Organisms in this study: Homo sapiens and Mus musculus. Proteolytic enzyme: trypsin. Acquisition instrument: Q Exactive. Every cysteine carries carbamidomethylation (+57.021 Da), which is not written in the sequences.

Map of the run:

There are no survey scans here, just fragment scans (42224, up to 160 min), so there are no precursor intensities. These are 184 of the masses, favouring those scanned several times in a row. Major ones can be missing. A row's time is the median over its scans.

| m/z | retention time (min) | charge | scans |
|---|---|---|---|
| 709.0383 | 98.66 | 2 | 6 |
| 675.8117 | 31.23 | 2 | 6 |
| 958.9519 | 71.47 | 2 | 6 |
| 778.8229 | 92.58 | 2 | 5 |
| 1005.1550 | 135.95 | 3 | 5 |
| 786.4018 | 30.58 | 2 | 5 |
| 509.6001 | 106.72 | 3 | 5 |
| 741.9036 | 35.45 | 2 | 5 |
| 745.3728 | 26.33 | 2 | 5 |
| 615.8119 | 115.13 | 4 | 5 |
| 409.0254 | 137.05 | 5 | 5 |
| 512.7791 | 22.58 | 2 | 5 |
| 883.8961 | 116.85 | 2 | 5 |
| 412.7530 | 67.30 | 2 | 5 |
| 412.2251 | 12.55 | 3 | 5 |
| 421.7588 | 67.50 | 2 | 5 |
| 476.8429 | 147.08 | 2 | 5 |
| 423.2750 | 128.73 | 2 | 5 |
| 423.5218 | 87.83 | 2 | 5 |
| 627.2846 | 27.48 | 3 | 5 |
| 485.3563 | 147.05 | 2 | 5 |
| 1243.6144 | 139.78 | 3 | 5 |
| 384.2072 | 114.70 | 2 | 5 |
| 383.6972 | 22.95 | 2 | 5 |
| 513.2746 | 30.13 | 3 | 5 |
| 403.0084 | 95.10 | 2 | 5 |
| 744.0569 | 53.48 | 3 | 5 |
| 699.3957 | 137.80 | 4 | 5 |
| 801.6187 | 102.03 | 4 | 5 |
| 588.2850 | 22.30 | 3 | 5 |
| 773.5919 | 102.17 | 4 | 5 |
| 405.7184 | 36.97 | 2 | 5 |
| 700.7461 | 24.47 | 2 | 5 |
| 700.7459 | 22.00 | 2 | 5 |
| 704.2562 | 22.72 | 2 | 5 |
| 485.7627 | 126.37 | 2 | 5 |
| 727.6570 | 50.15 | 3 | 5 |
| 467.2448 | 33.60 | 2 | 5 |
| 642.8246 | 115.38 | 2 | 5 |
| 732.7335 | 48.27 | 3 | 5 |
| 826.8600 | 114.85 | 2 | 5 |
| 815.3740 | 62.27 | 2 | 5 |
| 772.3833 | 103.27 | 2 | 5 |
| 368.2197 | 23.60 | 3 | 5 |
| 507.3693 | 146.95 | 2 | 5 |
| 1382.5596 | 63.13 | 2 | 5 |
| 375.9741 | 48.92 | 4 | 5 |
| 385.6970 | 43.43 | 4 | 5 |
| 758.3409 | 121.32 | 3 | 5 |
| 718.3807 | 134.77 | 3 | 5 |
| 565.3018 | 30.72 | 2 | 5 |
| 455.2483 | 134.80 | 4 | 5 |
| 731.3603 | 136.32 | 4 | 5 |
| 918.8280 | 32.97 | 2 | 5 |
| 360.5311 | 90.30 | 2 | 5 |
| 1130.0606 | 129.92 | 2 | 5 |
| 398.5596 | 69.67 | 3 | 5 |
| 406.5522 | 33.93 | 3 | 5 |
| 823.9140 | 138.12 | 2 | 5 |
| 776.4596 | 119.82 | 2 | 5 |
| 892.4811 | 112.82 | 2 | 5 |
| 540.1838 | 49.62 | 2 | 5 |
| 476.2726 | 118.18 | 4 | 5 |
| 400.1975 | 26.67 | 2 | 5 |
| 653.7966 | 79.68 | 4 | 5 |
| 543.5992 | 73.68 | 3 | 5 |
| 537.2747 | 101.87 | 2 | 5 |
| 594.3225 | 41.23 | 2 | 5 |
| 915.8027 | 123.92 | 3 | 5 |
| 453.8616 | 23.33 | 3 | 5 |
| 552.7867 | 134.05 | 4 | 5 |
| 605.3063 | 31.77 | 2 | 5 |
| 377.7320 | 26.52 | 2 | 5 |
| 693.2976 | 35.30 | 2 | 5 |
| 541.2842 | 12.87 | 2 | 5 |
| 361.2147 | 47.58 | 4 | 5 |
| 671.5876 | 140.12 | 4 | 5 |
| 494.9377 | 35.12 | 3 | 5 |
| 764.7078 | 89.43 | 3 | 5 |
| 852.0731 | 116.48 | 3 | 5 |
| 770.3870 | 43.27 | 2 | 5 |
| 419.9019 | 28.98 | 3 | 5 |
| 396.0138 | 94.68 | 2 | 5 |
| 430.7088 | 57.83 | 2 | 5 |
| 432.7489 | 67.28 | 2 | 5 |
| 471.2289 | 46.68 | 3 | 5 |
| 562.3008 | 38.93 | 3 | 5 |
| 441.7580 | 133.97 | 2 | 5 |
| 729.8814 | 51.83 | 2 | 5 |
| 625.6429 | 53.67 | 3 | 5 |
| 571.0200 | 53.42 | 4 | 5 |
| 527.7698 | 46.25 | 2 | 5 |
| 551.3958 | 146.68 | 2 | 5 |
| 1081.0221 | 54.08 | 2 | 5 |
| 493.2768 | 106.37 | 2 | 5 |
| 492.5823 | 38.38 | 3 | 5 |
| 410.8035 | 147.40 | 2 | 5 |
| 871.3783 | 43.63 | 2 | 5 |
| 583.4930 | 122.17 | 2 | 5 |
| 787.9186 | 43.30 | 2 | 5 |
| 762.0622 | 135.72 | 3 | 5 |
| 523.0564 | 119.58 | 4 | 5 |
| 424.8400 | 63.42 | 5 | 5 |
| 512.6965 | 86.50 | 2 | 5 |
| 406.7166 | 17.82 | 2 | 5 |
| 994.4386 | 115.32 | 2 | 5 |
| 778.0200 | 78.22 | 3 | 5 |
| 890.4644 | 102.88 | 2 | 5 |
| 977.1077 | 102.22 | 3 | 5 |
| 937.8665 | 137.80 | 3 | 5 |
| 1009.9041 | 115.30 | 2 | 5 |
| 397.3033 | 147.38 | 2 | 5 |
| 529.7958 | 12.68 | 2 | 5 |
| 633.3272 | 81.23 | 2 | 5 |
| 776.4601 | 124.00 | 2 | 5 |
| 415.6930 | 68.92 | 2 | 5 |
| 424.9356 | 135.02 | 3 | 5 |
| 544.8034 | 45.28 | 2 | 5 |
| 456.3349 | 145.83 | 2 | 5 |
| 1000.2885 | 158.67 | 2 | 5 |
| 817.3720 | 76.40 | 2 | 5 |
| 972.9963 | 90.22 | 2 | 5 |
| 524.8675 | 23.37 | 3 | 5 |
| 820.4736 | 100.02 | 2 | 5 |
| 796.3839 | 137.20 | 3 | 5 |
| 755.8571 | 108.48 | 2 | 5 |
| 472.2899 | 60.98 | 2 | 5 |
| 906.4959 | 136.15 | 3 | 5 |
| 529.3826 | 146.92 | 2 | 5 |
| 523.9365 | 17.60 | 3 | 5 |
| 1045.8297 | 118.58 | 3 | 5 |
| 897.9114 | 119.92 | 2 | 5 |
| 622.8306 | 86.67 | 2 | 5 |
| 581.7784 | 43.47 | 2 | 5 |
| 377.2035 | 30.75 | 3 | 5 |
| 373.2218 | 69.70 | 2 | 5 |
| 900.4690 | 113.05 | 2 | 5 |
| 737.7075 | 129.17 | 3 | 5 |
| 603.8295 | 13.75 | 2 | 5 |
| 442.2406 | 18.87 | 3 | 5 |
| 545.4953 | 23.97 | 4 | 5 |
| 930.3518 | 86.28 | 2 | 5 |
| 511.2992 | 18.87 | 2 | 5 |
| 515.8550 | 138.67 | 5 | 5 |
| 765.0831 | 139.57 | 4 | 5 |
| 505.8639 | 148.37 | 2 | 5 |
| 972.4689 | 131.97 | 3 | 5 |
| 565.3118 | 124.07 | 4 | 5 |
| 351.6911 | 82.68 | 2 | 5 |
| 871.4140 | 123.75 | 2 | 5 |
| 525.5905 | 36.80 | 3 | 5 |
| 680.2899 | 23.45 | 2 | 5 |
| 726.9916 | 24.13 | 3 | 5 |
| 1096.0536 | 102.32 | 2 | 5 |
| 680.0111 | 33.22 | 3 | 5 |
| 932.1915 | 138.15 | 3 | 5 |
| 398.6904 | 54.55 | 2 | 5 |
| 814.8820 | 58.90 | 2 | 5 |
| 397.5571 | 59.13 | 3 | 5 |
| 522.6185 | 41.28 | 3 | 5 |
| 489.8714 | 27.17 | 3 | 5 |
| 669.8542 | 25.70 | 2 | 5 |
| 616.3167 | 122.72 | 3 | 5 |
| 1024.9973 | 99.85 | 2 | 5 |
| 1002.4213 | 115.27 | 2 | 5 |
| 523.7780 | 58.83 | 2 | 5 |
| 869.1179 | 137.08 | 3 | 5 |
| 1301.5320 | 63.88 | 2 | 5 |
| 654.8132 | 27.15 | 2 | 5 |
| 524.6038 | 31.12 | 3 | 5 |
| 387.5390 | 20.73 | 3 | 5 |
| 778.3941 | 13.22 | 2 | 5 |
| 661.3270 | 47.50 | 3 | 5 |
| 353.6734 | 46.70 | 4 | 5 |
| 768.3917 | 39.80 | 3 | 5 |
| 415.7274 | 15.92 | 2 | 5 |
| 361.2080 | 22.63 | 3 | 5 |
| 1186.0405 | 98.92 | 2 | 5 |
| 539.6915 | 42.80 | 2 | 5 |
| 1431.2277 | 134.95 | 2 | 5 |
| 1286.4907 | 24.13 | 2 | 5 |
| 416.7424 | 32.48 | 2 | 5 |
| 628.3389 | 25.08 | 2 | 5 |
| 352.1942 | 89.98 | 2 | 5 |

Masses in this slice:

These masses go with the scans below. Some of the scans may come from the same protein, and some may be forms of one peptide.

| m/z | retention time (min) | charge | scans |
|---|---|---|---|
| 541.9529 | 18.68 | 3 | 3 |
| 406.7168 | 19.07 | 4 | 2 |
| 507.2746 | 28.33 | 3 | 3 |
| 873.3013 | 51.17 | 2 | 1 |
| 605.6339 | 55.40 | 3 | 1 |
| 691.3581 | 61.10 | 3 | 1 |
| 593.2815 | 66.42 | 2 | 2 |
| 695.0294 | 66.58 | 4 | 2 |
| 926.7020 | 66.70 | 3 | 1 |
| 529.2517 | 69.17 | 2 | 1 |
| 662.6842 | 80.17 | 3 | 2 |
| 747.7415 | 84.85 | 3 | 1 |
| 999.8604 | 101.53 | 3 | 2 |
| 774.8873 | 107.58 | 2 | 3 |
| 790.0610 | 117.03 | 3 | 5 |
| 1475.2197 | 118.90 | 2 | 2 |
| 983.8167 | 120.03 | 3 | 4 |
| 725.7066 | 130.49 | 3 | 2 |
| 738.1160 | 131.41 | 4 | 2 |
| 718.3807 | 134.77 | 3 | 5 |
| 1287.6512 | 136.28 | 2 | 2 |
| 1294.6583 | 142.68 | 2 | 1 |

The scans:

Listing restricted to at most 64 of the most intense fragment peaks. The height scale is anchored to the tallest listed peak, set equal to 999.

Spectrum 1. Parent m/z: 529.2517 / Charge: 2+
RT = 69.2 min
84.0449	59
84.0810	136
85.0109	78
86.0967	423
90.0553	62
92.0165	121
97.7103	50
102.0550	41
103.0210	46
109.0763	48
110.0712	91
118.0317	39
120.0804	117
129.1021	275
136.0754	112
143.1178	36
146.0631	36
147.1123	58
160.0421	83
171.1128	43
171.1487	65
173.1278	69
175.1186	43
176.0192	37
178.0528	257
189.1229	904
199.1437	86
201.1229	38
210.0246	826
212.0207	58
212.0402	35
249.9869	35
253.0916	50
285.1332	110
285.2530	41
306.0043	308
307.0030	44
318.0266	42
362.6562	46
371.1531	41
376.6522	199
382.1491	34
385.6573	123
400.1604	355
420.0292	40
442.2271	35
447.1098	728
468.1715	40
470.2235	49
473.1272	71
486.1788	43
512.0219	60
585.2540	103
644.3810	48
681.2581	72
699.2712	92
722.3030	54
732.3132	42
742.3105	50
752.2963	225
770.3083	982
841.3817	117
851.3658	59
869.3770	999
Putative IDs: {"FHDPDSAVVA": 0.99}
Source protein: Serine/arginine-rich splicing factor 11 (SRSF11, Q05519)
Peaks accounted for: y1 = 90.0553 | y2 = 189.1229 | b2 = 285.1332 | b3 = 400.1604 | b6 = 699.2712 | b7 = 770.3083 | b7 2+ = 385.6573 | b8 = 869.3770 | y2-H2O = 171.1128 | b3-H2O = 382.1491 | b6-H2O = 681.2581 | b7-H2O = 752.2963 | b7-H2O 2+ = 376.6522 | b8-H2O = 851.3658 | a7 = 742.3105 | a8 = 841.3817 | VV-CO internal = 171.1487 | VV internal = 199.1437 | HD internal = 253.0916 | PDSA internal = 371.1531 | PDSAV internal = 470.2235 | immonium H = 110.0712 | immonium F = 120.0804

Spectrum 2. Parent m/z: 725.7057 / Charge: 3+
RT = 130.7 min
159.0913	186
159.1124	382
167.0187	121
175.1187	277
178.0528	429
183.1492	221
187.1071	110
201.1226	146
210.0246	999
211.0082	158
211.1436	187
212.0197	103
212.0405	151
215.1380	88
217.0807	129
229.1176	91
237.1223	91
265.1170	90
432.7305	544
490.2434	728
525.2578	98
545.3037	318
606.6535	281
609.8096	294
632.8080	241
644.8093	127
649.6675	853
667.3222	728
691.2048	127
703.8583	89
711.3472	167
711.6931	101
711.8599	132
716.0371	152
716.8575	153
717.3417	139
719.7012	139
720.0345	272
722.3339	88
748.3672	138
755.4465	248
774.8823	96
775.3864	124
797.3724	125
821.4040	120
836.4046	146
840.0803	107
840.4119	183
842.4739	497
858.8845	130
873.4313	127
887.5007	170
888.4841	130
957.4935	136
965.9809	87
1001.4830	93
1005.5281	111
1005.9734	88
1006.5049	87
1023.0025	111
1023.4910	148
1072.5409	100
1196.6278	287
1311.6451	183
Putative IDs: {"IDELRLFPPDDSPLPVSSR, carrying a sodium ion in place of a proton (+21.982 Da) at an undetermined site": 0.90}
Source protein: Serine/arginine-rich splicing factor 11 (SRSF11, Q05519)
Peaks accounted for: y1 = 175.1187 | y5 = 545.3037 | y7 = 755.4465 | y8 = 842.4739 | y9 2+ = 490.2434 | y12 2+ = 644.8093 | y14 2+ = 774.8823 | y16 3+ = 606.6535 | y17 3+ = 649.6675 | b2 = 229.1176 | b7 = 887.5007 | b10 = 1196.6278 | b11 2+ = 667.3222 | y18-NH3 2+ = 1023.0025 | a2 = 201.1226 | p-H2O 3+ = 719.7012 | p-NH3 3+ = 720.0345 | y14 2+ isotope = 775.3864

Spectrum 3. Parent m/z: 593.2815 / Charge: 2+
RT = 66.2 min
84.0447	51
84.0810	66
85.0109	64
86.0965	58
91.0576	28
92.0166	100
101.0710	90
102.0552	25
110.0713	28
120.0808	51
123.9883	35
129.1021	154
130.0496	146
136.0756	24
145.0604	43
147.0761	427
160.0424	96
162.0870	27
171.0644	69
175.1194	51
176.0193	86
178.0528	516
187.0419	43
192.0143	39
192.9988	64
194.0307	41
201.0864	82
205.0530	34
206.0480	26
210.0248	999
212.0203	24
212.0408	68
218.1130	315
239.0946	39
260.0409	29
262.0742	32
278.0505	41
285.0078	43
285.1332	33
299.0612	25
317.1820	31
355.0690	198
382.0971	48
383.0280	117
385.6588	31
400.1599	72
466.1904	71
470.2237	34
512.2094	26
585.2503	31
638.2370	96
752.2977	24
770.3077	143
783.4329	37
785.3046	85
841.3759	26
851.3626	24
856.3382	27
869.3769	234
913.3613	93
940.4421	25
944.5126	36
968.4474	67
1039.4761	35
Relative to scan 1, the neutral mass is about 128.06 Da heavier. Recurring here: that scan's b2, b3, b7, b7 2+ and b8. Shifted by that mass: that scan's y1 to 218.1130 (y2 here), y2 to 317.1820 (y3 here).
Putative IDs: {"FHDPDSAVVAQ": 0.99}
Source protein: Serine/arginine-rich splicing factor 11 (SRSF11, Q05519)
Peaks accounted for: y1 = 147.0761 | y2 = 218.1130 | y3 = 317.1820 | b2 = 285.1332 | b3 = 400.1599 | b7 = 770.3077 | b7 2+ = 385.6588 | b8 = 869.3769 | b9 = 968.4474 | b10 = 1039.4761 | y1-NH3 = 130.0496 | y2-NH3 = 201.0864 | b7-H2O = 752.2977 | b8-H2O = 851.3626 | a8 = 841.3759 | PDSAV internal = 470.2237 | immonium Q-NH3 = 84.0447 | immonium Q = 101.0710 | immonium H = 110.0713 | immonium F = 120.0808

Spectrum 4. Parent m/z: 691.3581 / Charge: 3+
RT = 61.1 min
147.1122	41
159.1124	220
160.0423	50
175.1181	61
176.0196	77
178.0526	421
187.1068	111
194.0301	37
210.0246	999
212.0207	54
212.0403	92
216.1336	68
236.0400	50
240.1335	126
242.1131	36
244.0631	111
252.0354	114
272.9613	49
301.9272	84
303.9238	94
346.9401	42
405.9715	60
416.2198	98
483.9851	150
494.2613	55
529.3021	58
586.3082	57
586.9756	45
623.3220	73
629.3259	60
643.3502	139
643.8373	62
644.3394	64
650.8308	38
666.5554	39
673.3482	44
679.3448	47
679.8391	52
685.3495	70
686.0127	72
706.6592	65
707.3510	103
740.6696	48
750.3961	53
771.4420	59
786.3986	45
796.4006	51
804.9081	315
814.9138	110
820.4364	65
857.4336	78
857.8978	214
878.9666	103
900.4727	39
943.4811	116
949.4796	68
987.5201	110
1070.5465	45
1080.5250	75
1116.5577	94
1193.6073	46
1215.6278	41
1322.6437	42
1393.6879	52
Putative IDs: {"SVEKENVAVESEKNLGPSR": 0.99}
Source protein: Coiled-coil domain-containing protein 9 (CCDC9, Q9Y3X0)
Peaks accounted for: y1 = 175.1181 | y4 = 416.2198 | y5 = 529.3021 | y6 = 643.3502 | y7 = 771.4420 | y8 = 900.4727 | y9 = 987.5201 | y9 2+ = 494.2613 | y10 = 1116.5577 | y11 = 1215.6278 | y12 2+ = 643.8373 | y14 2+ = 750.3961 | y15 2+ = 814.9138 | y16 2+ = 878.9666 | y16 3+ = 586.3082 | y17 2+ = 943.4811 | y17 3+ = 629.3259 | b2 = 187.1068 | b7 = 786.3986 | b8 = 857.4336 | b18 2+ = 949.4796 | a2 = 159.1124 | p-H2O 3+ = 685.3495 | GPS internal = 242.1131 | y12 2+ isotope = 644.3394

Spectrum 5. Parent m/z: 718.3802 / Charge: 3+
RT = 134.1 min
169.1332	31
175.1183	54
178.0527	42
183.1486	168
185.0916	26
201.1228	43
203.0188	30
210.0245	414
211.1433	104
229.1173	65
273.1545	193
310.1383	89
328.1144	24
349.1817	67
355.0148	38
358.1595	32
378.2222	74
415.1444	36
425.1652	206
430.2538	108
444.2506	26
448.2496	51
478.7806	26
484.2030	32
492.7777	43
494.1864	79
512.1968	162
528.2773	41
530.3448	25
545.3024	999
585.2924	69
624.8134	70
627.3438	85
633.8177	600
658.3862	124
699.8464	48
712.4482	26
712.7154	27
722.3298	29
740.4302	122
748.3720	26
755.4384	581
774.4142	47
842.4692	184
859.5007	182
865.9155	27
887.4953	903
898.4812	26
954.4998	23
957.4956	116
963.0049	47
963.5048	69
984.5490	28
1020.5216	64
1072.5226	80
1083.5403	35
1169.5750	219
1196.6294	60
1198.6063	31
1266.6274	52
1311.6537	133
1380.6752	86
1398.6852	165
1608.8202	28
Against scan 2, the neutral mass is about 21.98 Da lighter. Shared peaks include that scan's b2, b7, b10, y1, y5, y7 and y8. Moved by the same mass, divided by the ion's charge: scan 2's y12 2+ to 633.8177.
Putative IDs: {"IDELRLFPPDDSPLPVSSR": 0.99}
Source protein: Serine/arginine-rich splicing factor 11 (SRSF11, Q05519)
Peaks accounted for: y1 = 175.1183 | y3 = 349.1817 | y4 = 448.2496 | y5 = 545.3024 | y5 2+ = 273.1545 | y6 = 658.3862 | y7 = 755.4384 | y7 2+ = 378.2222 | y8 = 842.4692 | y9 = 957.4956 | y10 = 1072.5226 | y11 = 1169.5750 | y11 2+ = 585.2924 | y12 = 1266.6274 | y12 2+ = 633.8177 | y16 2+ = 898.4812 | y17 2+ = 963.0049 | y18 2+ = 1020.5216 | b2 = 229.1173 | b3 = 358.1595 | b5 = 627.3438 | b6 = 740.4302 | b7 = 887.4953 | b7 2+ = 444.2506 | b8 = 984.5490 | b8 2+ = 492.7777 | b10 = 1196.6294 | b11 = 1311.6537 | b12 = 1398.6852 | b12 2+ = 699.8464 | b13 2+ = 748.3720 | b14 = 1608.8202 | y5-NH3 = 528.2773 | y12-H2O 2+ = 624.8134 | y17-NH3 2+ = 954.4998 | b12-H2O = 1380.6752 | a2 = 201.1228 | a7 = 859.5007 | PL-CO internal = 183.1486 | SP internal = 185.0916 | PL internal = 211.1433 | PPD internal = 310.1383 | PDD internal = 328.1144 | PDDS internal = 415.1444 | PPDD internal = 425.1652 | PPDDS internal = 512.1968 | LRLF internal = 530.3448 | y17 2+ isotope = 963.5048

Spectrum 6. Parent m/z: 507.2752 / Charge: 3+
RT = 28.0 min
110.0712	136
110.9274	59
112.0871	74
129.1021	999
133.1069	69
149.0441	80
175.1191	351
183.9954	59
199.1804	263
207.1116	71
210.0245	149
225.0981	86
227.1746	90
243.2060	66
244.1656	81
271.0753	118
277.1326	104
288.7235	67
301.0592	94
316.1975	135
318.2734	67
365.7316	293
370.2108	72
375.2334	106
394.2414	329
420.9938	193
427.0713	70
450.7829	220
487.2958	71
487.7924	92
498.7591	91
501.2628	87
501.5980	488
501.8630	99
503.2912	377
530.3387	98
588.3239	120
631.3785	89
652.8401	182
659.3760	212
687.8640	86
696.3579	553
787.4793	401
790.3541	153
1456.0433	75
Putative IDs: {"KSESDKDVKQVTR": 0.99}
Source protein: Serine/arginine-rich splicing factor 11 (SRSF11, Q05519)
Peaks accounted for: y1 = 175.1191 | y3 = 375.2334 | y4 = 503.2912 | y5 = 631.3785 | y5 2+ = 316.1975 | y6 2+ = 365.7316 | y8 2+ = 487.2958 | y10 2+ = 588.3239 | y11 2+ = 652.8401 | y12 2+ = 696.3579 | b7 = 790.3541 | p-H2O 3+ = 501.2628 | p-NH3 3+ = 501.5980 | immonium R-NH3 = 112.0871

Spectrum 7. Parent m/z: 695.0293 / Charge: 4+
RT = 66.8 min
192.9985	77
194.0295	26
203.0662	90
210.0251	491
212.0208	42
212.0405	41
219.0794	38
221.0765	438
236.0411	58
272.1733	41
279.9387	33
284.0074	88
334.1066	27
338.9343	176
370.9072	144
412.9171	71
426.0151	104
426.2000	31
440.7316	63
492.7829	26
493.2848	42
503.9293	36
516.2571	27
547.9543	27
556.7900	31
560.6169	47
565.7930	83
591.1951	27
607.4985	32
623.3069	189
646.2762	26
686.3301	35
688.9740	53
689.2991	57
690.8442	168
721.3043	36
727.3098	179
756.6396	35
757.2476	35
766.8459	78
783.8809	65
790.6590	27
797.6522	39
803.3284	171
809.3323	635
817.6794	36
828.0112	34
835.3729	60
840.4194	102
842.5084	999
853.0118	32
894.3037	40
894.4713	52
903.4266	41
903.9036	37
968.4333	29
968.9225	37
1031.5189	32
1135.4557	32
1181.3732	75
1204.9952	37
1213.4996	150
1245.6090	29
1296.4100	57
Putative IDs: {"GTGDSLRESKVN(+0.98)GDDHHEEDMDMSD": 0.98}
Source protein: Serine/arginine-rich splicing factor 11 (SRSF11, Q05519)
Peaks accounted for: y2 = 221.0765 | b9 = 903.4266 | b10 = 1031.5189 | b10 2+ = 516.2571 | b11 2+ = 565.7930 | b12 = 1245.6090 | b12 2+ = 623.3069 | b15 2+ = 766.8459 | b16 2+ = 835.3729 | b17 2+ = 903.9036 | b18 2+ = 968.4333 | b19 3+ = 688.9740 | b20 3+ = 727.3098 | b22 2+ = 1213.4996 | b22 3+ = 809.3323 | b23 3+ = 853.0118 | y2-H2O = 203.0662 | y3-H2O = 334.1066 | b11-H2O 2+ = 556.7900 | b22-NH3 2+ = 1204.9952

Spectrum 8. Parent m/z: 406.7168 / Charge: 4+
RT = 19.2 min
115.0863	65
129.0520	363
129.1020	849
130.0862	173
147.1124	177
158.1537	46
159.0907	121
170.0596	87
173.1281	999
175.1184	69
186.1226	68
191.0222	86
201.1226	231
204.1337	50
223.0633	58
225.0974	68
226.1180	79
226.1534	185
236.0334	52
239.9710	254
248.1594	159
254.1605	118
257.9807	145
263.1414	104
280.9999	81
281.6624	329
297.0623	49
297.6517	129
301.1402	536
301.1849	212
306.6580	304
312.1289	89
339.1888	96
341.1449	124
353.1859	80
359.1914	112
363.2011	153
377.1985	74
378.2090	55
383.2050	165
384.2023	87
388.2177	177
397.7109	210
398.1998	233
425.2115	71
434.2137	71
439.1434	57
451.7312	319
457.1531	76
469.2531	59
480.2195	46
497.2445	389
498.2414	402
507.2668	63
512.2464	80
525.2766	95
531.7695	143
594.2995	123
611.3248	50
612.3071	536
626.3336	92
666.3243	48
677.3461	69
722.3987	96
Putative IDs: {"RPENPKPQDGKETK": 0.99}
Source protein: Y-box-binding protein 1 (YBX1, P67809)
Peaks accounted for: y1 = 147.1124 | y2 = 248.1594 | y3 = 377.1985 | y5 2+ = 281.6624 | y6 = 677.3461 | y8 2+ = 451.7312 | b2 = 254.1605 | b3 = 383.2050 | b4 = 497.2445 | b5 = 594.2995 | b5 2+ = 297.6517 | b6 = 722.3987 | b9 2+ = 531.7695 | y1-H2O = 129.1020 | y1-NH3 = 130.0862 | y3-H2O = 359.1914 | y9-NH3 2+ = 507.2668 | b4-NH3 = 480.2195 | b6-NH3 2+ = 353.1859 | a4 = 469.2531 | PEN internal = 341.1449

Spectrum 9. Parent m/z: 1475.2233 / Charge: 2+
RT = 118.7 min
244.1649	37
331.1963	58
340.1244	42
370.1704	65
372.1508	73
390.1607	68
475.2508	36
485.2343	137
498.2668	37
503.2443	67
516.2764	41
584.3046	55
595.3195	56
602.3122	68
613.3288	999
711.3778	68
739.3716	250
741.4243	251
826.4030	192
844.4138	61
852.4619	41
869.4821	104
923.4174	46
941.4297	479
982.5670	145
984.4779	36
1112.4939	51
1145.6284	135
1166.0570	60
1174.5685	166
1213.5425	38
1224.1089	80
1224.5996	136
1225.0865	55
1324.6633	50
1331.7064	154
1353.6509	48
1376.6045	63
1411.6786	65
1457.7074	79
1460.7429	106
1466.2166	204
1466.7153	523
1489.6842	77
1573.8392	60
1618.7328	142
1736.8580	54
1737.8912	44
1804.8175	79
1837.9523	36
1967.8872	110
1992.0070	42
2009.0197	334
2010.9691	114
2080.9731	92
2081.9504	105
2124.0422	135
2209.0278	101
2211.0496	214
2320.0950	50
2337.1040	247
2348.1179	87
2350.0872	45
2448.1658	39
Putative IDs: {"SSQSIVHSNGNTYLEWYLQKPGQSPK selected as M+1": 0.90}
Source protein: IgE L chain kappa (A0A0D5ZY64, Mus musculus)
Peaks accounted for: y2 = 244.1649 | y3 = 331.1963 | y5 = 516.2764 | y6 = 613.3288 | y7 = 741.4243 | y8 = 869.4821 | y9 = 982.5670 | y10 = 1145.6284 | y11 = 1331.7064 | y12 = 1460.7429 | y13 = 1573.8392 | y15 = 1837.9523 | y17 = 2009.0197 | b4 = 390.1607 | b5 = 503.2443 | b6 = 602.3122 | b7 = 739.3716 | b8 = 826.4030 | y5-H2O = 498.2668 | y6-H2O = 595.3195 | y8-NH3 = 852.4619 | b4-H2O = 372.1508 | b5-H2O = 485.2343 | b6-H2O = 584.3046 | b9-NH3 = 923.4174 | a5 = 475.2508 | a7 = 711.3778 | p-NH3 2+ = 1466.2166 | PGQS internal = 370.1704 | p-NH3 2+ isotope = 1466.7153

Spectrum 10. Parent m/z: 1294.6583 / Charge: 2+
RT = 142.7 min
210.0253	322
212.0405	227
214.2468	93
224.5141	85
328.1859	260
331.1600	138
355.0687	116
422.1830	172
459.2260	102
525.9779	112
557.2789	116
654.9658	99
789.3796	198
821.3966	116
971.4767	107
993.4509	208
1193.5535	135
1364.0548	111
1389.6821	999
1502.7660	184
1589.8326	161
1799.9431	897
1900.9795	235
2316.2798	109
Putative IDs: unassigned

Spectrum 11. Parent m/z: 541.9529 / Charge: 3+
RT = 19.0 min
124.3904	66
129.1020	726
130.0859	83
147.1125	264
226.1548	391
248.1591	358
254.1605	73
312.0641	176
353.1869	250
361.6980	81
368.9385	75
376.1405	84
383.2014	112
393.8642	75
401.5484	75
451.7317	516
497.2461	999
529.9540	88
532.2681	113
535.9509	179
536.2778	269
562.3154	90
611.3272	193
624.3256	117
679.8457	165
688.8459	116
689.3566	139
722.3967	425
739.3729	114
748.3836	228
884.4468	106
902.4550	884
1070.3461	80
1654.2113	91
Same neutral mass as scan 8, in a different charge state and at about the same time. Recurring here: that scan's b2, b3, b4, b6, y1, y2 and y8 2+.
Putative IDs: {"RPENPKPQDGKETK": 0.99}
Source protein: Y-box-binding protein 1 (YBX1, P67809)
Peaks accounted for: y1 = 147.1125 | y2 = 248.1591 | y5 = 562.3154 | y8 = 902.4550 | y8 2+ = 451.7317 | b2 = 254.1605 | b3 = 383.2014 | b4 = 497.2461 | b6 = 722.3967 | b6 2+ = 361.6980 | b11 2+ = 624.3256 | b12 2+ = 688.8459 | b13 2+ = 739.3729 | y1-H2O = 129.1020 | y1-NH3 = 130.0859 | y8-H2O = 884.4468 | b6-NH3 2+ = 353.1869 | b12-H2O 2+ = 679.8457 | p-H2O 3+ = 535.9509 | p-NH3 3+ = 536.2778 | PK internal = 226.1548

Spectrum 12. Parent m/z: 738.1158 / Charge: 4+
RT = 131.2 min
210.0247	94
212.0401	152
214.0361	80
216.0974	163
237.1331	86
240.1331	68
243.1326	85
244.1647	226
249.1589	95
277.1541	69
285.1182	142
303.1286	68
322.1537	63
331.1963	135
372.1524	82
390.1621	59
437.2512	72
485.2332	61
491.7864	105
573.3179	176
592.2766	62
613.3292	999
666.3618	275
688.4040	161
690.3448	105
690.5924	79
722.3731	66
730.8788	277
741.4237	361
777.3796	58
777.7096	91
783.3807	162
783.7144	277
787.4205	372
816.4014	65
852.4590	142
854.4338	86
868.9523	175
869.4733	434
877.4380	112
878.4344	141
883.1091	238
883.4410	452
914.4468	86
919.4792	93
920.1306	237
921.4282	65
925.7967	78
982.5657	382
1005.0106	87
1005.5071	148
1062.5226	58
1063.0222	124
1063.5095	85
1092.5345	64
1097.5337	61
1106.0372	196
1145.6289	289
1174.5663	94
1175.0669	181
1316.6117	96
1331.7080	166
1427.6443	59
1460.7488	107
Putative IDs: {"SSQSIVHSNGNTYLEWYLQKPGQSPK selected as M+1": 0.90}
Source protein: IgE L chain kappa (A0A0D5ZY64, Mus musculus)
Peaks accounted for: y2 = 244.1647 | y3 = 331.1963 | y6 = 613.3292 | y7 = 741.4237 | y9 = 982.5657 | y9 2+ = 491.7864 | y10 = 1145.6289 | y10 2+ = 573.3179 | y11 = 1331.7080 | y11 2+ = 666.3618 | y12 = 1460.7488 | y12 2+ = 730.8788 | y13 2+ = 787.4205 | y14 2+ = 868.9523 | y15 2+ = 919.4792 | y17 2+ = 1005.0106 | b3 = 303.1286 | b4 = 390.1621 | y8-NH3 = 852.4590 | b3-H2O = 285.1182 | b4-H2O = 372.1524 | b5-H2O = 485.2332 | SQ internal = 216.0974 | VH internal = 237.1331 | LE internal = 243.1326 | YL-CO internal = 249.1589 | YL internal = 277.1541 | SIVH internal = 437.2512 | YLEW internal = 592.2766 | y17 2+ isotope = 1005.5071

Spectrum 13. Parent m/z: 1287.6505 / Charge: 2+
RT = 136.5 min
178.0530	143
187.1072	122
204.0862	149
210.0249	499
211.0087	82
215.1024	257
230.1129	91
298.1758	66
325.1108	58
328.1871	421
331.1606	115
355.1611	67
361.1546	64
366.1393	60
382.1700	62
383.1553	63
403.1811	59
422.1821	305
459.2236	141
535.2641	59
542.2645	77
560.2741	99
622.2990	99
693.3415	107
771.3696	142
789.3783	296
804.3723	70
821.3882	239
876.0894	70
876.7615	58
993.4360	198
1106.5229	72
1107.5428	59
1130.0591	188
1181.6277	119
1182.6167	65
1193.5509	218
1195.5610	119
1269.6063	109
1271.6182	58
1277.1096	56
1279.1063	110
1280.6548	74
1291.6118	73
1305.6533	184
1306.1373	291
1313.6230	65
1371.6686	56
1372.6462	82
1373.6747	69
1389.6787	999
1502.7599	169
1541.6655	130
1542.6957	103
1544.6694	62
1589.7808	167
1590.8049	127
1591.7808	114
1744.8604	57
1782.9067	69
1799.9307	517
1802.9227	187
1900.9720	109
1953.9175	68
Putative IDs: {"DVVMTQTPLSLPVSLGDQASISCR": 0.99}
Source protein: Ig kappa chain V-II region 26-10 (P01631, Mus musculus)
Peaks accounted for: y3 = 422.1821 | y4 = 535.2641 | y5 = 622.2990 | y6 = 693.3415 | y7 = 821.3882 | y9 = 993.4360 | y10 = 1106.5229 | y11 = 1193.5509 | y13 = 1389.6787 | y14 = 1502.7599 | y15 = 1589.7808 | y17 = 1799.9307 | y18 = 1900.9720 | b2 = 215.1024 | y7-NH3 = 804.3723 | y13-H2O = 1371.6686 | y13-NH3 = 1372.6462 | y17-NH3 = 1782.9067 | a2 = 187.1072 | TQ internal = 230.1129 | PLS internal = 298.1758 | TQT internal = 331.1606 | MTQ internal = 361.1546

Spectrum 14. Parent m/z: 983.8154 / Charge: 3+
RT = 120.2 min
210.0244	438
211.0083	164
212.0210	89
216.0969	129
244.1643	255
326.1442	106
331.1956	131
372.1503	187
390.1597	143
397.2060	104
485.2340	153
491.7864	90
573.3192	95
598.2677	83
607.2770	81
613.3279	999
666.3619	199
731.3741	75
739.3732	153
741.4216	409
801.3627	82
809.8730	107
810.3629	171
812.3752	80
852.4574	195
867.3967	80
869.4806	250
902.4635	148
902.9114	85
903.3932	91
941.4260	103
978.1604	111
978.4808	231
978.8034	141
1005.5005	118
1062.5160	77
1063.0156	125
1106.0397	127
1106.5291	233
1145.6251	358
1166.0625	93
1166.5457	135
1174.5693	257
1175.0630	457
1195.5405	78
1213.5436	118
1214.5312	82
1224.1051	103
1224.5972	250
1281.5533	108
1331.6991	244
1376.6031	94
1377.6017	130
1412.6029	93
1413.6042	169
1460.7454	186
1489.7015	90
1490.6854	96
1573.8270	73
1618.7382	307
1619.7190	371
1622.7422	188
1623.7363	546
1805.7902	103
Putative IDs: {"SSQSIVHSNGNTYLEWYLQKPGQSPK selected as M+1": 0.90}
Source protein: IgE L chain kappa (A0A0D5ZY64, Mus musculus)
Peaks accounted for: y2 = 244.1643 | y3 = 331.1956 | y6 = 613.3279 | y7 = 741.4216 | y8 = 869.4806 | y9 2+ = 491.7864 | y10 = 1145.6251 | y10 2+ = 573.3192 | y11 = 1331.6991 | y11 2+ = 666.3619 | y12 = 1460.7454 | y13 = 1573.8270 | b4 = 390.1597 | b7 = 739.3732 | y8-NH3 = 852.4574 | b4-H2O = 372.1503 | b5-H2O = 485.2340 | b12-NH3 2+ = 598.2677

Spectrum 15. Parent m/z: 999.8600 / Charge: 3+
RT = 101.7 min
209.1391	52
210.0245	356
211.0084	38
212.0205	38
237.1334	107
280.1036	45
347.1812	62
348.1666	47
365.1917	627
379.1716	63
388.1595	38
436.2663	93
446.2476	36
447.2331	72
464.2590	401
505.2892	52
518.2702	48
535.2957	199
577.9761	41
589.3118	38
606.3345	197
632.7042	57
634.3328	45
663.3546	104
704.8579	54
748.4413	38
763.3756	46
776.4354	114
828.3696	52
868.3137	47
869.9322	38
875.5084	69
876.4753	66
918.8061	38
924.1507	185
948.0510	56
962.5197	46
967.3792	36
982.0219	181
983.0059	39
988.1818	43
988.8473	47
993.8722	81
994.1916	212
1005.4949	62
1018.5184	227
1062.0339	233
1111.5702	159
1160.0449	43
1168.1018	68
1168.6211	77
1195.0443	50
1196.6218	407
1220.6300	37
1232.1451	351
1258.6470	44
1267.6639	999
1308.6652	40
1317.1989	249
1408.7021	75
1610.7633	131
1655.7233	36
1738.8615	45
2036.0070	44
Putative IDs: {"LNHVAAGLVSPSLKSDTSSKEIEEAMKR": 0.98}
Source protein: Serine/arginine-rich splicing factor 11 (SRSF11, Q05519)
Peaks accounted for: y4 = 505.2892 | y5 = 634.3328 | y6 = 763.3756 | y8 = 1005.4949 | y10 = 1220.6300 | y12 = 1408.7021 | y12 2+ = 704.8579 | y14 = 1610.7633 | y15 = 1738.8615 | y15 2+ = 869.9322 | y18 = 2036.0070 | y18 2+ = 1018.5184 | y19 2+ = 1062.0339 | y20 2+ = 1111.5702 | y21 2+ = 1168.1018 | y22 2+ = 1196.6218 | y23 2+ = 1232.1451 | y24 2+ = 1267.6639 | y25 2+ = 1317.1989 | y26 3+ = 924.1507 | b3 = 365.1917 | b4 = 464.2590 | b5 = 535.2957 | b6 = 606.3345 | b7 = 663.3546 | b8 = 776.4354 | b9 = 875.5084 | y24-H2O 2+ = 1258.6470 | y25-NH3 2+ = 1308.6652 | b3-H2O = 347.1812 | b3-NH3 = 348.1666 | b4-H2O = 446.2476 | b4-NH3 = 447.2331 | b5-NH3 = 518.2702 | b6-NH3 = 589.3118 | a4 = 436.2663 | a8 = 748.4413 | p-NH3 3+ = 994.1916 | HV-CO internal = 209.1391 | HV internal = 237.1334

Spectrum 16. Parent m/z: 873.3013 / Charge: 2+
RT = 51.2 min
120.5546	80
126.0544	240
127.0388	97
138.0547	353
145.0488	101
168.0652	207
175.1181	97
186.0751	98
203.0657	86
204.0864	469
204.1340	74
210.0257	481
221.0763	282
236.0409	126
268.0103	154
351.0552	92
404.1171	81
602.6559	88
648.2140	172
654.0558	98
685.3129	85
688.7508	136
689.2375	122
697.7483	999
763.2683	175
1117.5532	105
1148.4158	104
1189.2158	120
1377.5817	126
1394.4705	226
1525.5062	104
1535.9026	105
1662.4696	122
Putative IDs: {"VNGDDHHEEDMDMSD": 0.60, "other": 0.40}
Source protein: Serine/arginine-rich splicing factor 11 (SRSF11, Q05519), if the peptide is right
Peaks accounted for: y2 = 221.0763 | b10 = 1148.4158 | b12 = 1394.4705 | b12 2+ = 697.7483 | b13 = 1525.5062 | b13 2+ = 763.2683 | y2-H2O = 203.0657 | b12-H2O 2+ = 688.7508 | b12-NH3 2+ = 689.2375

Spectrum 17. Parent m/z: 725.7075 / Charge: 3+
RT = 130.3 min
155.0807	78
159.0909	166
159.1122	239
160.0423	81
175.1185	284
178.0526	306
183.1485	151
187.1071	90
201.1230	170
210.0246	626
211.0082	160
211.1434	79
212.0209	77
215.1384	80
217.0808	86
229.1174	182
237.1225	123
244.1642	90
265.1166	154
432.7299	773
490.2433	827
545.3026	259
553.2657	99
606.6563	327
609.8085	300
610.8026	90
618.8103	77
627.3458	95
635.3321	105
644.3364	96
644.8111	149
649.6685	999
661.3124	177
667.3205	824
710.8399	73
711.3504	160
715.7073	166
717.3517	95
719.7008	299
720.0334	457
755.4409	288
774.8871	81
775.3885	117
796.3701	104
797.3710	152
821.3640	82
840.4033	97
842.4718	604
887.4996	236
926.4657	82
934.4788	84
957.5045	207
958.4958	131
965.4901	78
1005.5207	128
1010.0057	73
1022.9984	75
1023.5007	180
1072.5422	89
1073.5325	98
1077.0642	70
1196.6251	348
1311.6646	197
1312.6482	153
Putative IDs: {"IDELRLFPPDDSPLPVSSR with a sodium ion in place of a proton (+21.982 Da); the site is not settled": 0.40, "other": 0.60}
Source protein: Serine/arginine-rich splicing factor 11 (SRSF11, Q05519), if the peptide is right
Peaks accounted for: y1 = 175.1185 | y5 = 545.3026 | y7 = 755.4409 | y8 = 842.4718 | y9 2+ = 490.2433 | y12 2+ = 644.8111 | y14 2+ = 774.8871 | y16 3+ = 606.6563 | y17 3+ = 649.6685 | b2 = 229.1174 | b5 = 627.3458 | b7 = 887.4996 | b10 = 1196.6251 | b11 2+ = 667.3205 | b12 2+ = 710.8399 | y17-NH3 2+ = 965.4901 | y18-NH3 2+ = 1022.9984 | a2 = 201.1230 | p-H2O 3+ = 719.7008 | p-NH3 3+ = 720.0334 | y14 2+ isotope = 775.3885 | y18-NH3 2+ isotope = 1023.5007

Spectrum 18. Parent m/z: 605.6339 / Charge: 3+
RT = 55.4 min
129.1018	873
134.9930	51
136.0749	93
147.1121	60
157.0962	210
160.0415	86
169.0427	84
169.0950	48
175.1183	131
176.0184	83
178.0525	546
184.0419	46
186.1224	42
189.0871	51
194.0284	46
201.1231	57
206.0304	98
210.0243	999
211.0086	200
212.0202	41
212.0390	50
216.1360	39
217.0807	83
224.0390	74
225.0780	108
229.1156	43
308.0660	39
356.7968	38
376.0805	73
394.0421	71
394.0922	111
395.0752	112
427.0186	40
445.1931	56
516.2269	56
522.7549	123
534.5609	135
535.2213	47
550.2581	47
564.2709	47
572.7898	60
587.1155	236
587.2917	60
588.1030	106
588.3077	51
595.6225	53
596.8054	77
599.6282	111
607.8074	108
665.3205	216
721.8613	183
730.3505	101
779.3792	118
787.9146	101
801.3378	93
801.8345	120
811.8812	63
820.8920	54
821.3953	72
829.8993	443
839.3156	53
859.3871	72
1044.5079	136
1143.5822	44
Putative IDs: {"GVTDLDAVGKEGGSHTGSK": 0.99}
Source protein: Carboxyl-terminal PDZ ligand of neuronal nitric oxide synthase protein (NOS1AP, O75052)
Peaks accounted for: y1 = 147.1121 | y8 = 730.3505 | y9 = 859.3871 | y11 = 1044.5079 | y11 2+ = 522.7549 | y13 2+ = 607.8074 | y14 2+ = 665.3205 | y15 2+ = 721.8613 | y16 2+ = 779.3792 | y17 2+ = 829.8993 | b2 = 157.0962 | y2-H2O = 216.1360 | y17-H2O 2+ = 820.8920 | a2 = 129.1018 | p-H2O 3+ = 599.6282 | TDLD internal = 445.1931 | y17-H2O 2+ isotope = 821.3953

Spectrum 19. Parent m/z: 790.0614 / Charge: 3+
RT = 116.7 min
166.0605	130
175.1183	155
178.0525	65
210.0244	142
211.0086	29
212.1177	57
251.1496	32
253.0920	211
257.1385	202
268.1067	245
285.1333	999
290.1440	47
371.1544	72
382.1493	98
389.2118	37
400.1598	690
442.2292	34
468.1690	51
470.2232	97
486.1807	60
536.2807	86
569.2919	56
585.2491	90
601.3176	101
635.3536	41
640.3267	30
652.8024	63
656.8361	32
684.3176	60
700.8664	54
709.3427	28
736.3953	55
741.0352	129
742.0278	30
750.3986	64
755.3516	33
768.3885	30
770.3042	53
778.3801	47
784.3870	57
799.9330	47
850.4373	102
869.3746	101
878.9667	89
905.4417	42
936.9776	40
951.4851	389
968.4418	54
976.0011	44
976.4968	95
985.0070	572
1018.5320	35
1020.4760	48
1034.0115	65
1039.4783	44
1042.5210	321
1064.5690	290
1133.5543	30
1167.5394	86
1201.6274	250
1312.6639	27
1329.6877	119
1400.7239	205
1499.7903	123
Compared with scan 3, this peptide measures about 1182.61 Da heavier. Recurring here: that scan's b2, b3, b7, b8, b9 and b10. Shifted by that mass: scan 3's y1 to 1329.6877 (y11 here), y2 to 1400.7239 (y12 here), y3 to 1499.7903 (y13 here).
Putative IDs: {"FHDPDSAVVAQHLTNTVFVDR": 0.99}
Source protein: Serine/arginine-rich splicing factor 11 (SRSF11, Q05519)
Peaks accounted for: y1 = 175.1183 | y2 = 290.1440 | y3 = 389.2118 | y4 = 536.2807 | y5 = 635.3536 | y6 = 736.3953 | y7 = 850.4373 | y8 = 951.4851 | y9 = 1064.5690 | y10 = 1201.6274 | y10 2+ = 601.3176 | y11 = 1329.6877 | y12 = 1400.7239 | y12 2+ = 700.8664 | y13 = 1499.7903 | y13 2+ = 750.3986 | y14 2+ = 799.9330 | y16 2+ = 878.9667 | y18 2+ = 985.0070 | y19 2+ = 1042.5210 | y20 3+ = 741.0352 | b2 = 285.1333 | b3 = 400.1598 | b7 = 770.3042 | b8 = 869.3746 | b9 = 968.4418 | b10 = 1039.4783 | b11 = 1167.5394 | b12 2+ = 652.8024 | b13 2+ = 709.3427 | y11-NH3 = 1312.6639 | y11-NH3 2+ = 656.8361 | y18-H2O 2+ = 976.0011 | y18-NH3 2+ = 976.4968 | y19-NH3 2+ = 1034.0115 | b3-H2O = 382.1493 | a2 = 257.1385 | p-NH3 3+ = 784.3870 | HL internal = 251.1496 | HD internal = 253.0920 | PDSA internal = 371.1544 | PDSAV internal = 470.2232 | PDSAVV internal = 569.2919

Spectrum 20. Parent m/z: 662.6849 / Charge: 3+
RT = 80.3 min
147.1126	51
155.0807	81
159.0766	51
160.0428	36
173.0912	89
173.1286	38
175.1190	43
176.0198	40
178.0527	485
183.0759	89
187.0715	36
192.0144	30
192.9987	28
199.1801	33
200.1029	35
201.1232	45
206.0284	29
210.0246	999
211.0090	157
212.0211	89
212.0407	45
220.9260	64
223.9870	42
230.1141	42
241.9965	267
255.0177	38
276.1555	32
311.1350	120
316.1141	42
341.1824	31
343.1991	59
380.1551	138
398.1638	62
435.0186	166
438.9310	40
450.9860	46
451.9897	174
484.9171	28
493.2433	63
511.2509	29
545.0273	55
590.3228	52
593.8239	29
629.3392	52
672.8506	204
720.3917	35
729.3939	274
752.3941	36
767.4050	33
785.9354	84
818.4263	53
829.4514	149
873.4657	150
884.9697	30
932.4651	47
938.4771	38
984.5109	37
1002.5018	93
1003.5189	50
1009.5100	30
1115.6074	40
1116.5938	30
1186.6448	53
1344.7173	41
Putative IDs: {"EAQSLISAAIEPDKKEEK": 0.99}
Source protein: Serine/arginine-rich splicing factor 11 (SRSF11, Q05519)
Peaks accounted for: y1 = 147.1126 | y2 = 276.1555 | y7 = 873.4657 | y8 = 1002.5018 | y9 = 1115.6074 | y10 = 1186.6448 | y10 2+ = 593.8239 | y11 2+ = 629.3392 | y12 = 1344.7173 | y12 2+ = 672.8506 | y13 2+ = 729.3939 | y14 2+ = 785.9354 | y15 2+ = 829.4514 | y8-H2O = 984.5109 | y8-NH3 2+ = 493.2433 | y13-H2O 2+ = 720.3917 | y16-NH3 2+ = 884.9697 | b2-H2O = 183.0759 | b3-H2O = 311.1350 | b4-H2O = 398.1638 | b5-H2O = 511.2509 | a2 = 173.0912 | SAA internal = 230.1141 | PDK internal = 341.1824 | ISAA internal = 343.1991

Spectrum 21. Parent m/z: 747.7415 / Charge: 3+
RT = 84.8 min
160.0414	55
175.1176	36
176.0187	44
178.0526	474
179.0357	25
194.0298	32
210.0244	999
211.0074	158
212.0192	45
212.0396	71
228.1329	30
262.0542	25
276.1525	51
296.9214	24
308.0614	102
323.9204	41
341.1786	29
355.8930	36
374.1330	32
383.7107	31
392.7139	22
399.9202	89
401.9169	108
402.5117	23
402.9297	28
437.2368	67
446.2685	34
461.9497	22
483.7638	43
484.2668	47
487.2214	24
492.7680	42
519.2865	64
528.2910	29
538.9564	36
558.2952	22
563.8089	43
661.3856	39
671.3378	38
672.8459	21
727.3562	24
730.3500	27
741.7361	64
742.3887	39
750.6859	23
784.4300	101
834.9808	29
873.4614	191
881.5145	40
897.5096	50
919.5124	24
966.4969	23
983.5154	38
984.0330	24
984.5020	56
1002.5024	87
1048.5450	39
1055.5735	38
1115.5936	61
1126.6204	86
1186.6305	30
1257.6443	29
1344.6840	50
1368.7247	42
Compared with scan 20, the neutral mass is about 255.17 Da heavier. Recurring here: scan 20's y2, y7, y8, y9, y10 and y12 2+.
Putative IDs: {"VREAQSLISAAIEPDKKEEK": 0.99}
Source protein: Serine/arginine-rich splicing factor 11 (SRSF11, Q05519)
Peaks accounted for: y2 = 276.1525 | y5 = 661.3856 | y7 = 873.4614 | y7 2+ = 437.2368 | y8 = 1002.5024 | y9 = 1115.5936 | y9 2+ = 558.2952 | y10 = 1186.6305 | y11 = 1257.6443 | y12 = 1344.6840 | y12 2+ = 672.8459 | b6 = 671.3378 | b7 = 784.4300 | b7 2+ = 392.7139 | b8 = 897.5096 | b9 2+ = 492.7680 | b10 = 1055.5735 | b10 2+ = 528.2910 | b11 = 1126.6204 | b11 2+ = 563.8089 | b13 = 1368.7247 | b18 2+ = 983.5154 | y8-H2O = 984.5020 | b7-H2O 2+ = 383.7107 | b9-H2O 2+ = 483.7638 | b9-NH3 2+ = 484.2668 | b10-H2O 2+ = 519.2865 | p-H2O 3+ = 741.7361 | PDK internal = 341.1786 | PDKKEE internal = 727.3562

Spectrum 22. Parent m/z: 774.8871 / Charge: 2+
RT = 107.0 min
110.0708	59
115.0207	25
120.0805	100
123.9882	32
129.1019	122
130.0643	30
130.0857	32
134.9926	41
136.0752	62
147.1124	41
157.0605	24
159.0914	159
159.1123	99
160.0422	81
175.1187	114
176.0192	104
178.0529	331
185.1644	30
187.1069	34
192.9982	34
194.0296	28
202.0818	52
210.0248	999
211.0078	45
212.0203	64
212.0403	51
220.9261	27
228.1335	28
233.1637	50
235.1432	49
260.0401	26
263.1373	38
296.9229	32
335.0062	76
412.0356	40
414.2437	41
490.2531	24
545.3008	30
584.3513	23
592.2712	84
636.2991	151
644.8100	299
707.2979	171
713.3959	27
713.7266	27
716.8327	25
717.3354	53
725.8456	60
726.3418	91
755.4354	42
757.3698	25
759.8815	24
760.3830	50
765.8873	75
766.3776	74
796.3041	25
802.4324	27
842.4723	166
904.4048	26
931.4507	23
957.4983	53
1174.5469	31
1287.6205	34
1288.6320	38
Relative to scan 2, the neutral mass is about 626.34 Da lighter. Recurring here: that scan's y1, y5, y7, y8 and y12 2+.
Putative IDs: {"LFPPDDSPLPVSSR and a sodium ion in place of a proton (+21.982 Da), position not fixed by the fragments": 0.90}
Source protein: Serine/arginine-rich splicing factor 11 (SRSF11, Q05519)
Peaks accounted for: y1 = 175.1187 | y5 = 545.3008 | y7 = 755.4354 | y8 = 842.4723 | y9 = 957.4983 | y12 2+ = 644.8100 | b5 = 592.2712 | b6 = 707.2979 | b12 = 1287.6205 | y11-NH3 = 1174.5469 | y12-NH3 2+ = 636.2991 | a2 = 233.1637 | p-H2O 2+ = 765.8873 | p-NH3 2+ = 766.3776 | immonium F = 120.0805 | b12 isotope = 1288.6320

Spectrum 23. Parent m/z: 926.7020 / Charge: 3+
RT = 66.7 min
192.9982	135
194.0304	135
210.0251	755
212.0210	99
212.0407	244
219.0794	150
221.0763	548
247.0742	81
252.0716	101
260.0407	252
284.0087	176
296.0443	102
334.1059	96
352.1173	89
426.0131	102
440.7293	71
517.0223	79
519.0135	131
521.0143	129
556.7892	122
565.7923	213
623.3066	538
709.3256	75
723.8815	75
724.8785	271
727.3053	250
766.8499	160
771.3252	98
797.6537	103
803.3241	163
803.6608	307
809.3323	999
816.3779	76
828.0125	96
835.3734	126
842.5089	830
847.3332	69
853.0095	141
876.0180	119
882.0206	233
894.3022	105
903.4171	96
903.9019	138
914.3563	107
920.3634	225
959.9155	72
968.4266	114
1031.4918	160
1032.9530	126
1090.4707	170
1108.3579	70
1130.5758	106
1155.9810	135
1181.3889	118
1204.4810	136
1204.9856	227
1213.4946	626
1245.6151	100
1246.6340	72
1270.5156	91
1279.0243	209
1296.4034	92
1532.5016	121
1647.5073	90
Putative IDs: {"GTGDSLRESKVN(+0.98)GDDHHEEDMDMSD selected as M+1": 0.90}
Source protein: Serine/arginine-rich splicing factor 11 (SRSF11, Q05519)
Peaks accounted for: y2 = 221.0763 | y3 = 352.1173 | y9 = 1108.3579 | y13 = 1532.5016 | y14 = 1647.5073 | b8 = 816.3779 | b9 = 903.4171 | b10 = 1031.4918 | b11 = 1130.5758 | b11 2+ = 565.7923 | b12 = 1245.6151 | b12 2+ = 623.3066 | b14 2+ = 709.3256 | b15 2+ = 766.8499 | b16 2+ = 835.3734 | b17 2+ = 903.9019 | b18 2+ = 968.4266 | b19 2+ = 1032.9530 | b20 2+ = 1090.4707 | b21 2+ = 1155.9810 | b22 2+ = 1213.4946 | b23 2+ = 1279.0243 | y3-H2O = 334.1059 | b11-H2O 2+ = 556.7892 | b18-NH3 2+ = 959.9155 | b22-H2O 2+ = 1204.4810 | b22-NH3 2+ = 1204.9856 | b23-NH3 2+ = 1270.5156 | p-H2O 3+ = 920.3634 | MS internal = 219.0794 | DM internal = 247.0742

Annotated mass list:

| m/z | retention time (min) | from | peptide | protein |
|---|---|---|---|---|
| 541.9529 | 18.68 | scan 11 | RPENPKPQDGKETK | YBX1 |
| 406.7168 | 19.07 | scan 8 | RPENPKPQDGKETK | YBX1 |
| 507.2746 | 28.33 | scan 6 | KSESDKDVKQVTR | SRSF11 |
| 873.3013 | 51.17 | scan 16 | VNGDDHHEEDMDMSD (uncertain) | SRSF11, if the peptide is right |
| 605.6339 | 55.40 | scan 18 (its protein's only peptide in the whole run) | GVTDLDAVGKEGGSHTGSK | NOS1AP (rests on one peptide) |
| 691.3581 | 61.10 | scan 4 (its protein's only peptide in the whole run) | SVEKENVAVESEKNLGPSR | CCDC9 (rests on one peptide) |
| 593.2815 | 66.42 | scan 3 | FHDPDSAVVAQ | SRSF11 |
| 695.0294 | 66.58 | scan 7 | GTGDSLRESKVN(+0.98)GDDHHEEDMDMSD | SRSF11 |
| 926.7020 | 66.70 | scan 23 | GTGDSLRESKVN(+0.98)GDDHHEEDMDMSD selected as M+1 | SRSF11 |
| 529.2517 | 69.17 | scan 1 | FHDPDSAVVA | SRSF11 |
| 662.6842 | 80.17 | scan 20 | EAQSLISAAIEPDKKEEK | SRSF11 |
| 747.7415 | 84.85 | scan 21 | VREAQSLISAAIEPDKKEEK | SRSF11 |
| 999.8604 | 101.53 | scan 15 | LNHVAAGLVSPSLKSDTSSKEIEEAMKR | SRSF11 |
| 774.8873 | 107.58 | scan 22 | LFPPDDSPLPVSSR + a sodium ion in place of a proton (+21.982 Da) (site open) | SRSF11 |
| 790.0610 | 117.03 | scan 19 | FHDPDSAVVAQHLTNTVFVDR | SRSF11 |
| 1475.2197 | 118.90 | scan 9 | SSQSIVHSNGNTYLEWYLQKPGQSPK selected as M+1 | IgE L chain kappa (A0A0D5ZY64) |
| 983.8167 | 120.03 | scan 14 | SSQSIVHSNGNTYLEWYLQKPGQSPK selected as M+1 | IgE L chain kappa (A0A0D5ZY64) |
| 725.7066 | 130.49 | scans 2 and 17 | IDELRLFPPDDSPLPVSSR with a sodium ion in place of a proton (+21.982 Da) (unlocalised) | SRSF11 |
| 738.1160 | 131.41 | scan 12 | SSQSIVHSNGNTYLEWYLQKPGQSPK selected as M+1 | IgE L chain kappa (A0A0D5ZY64) |
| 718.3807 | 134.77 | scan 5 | IDELRLFPPDDSPLPVSSR | SRSF11 |
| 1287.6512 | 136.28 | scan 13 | DVVMTQTPLSLPVSLGDQASISCR | Ig kappa chain V-II region 26-10 (P01631) |
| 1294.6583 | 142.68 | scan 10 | no label | - |

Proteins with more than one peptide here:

- Scans 1, 2, 3, 5, 6, 7, 15, 19, 20, 21, 22 and 23: 10 peptides of Serine/arginine-rich splicing factor 11 (SRSF11, Q05519). These scans cover residues 59-77, 83-103, 198-245, 411-423 and 460-484 of its 484 residues. Scans 16 and 17 may belong here too.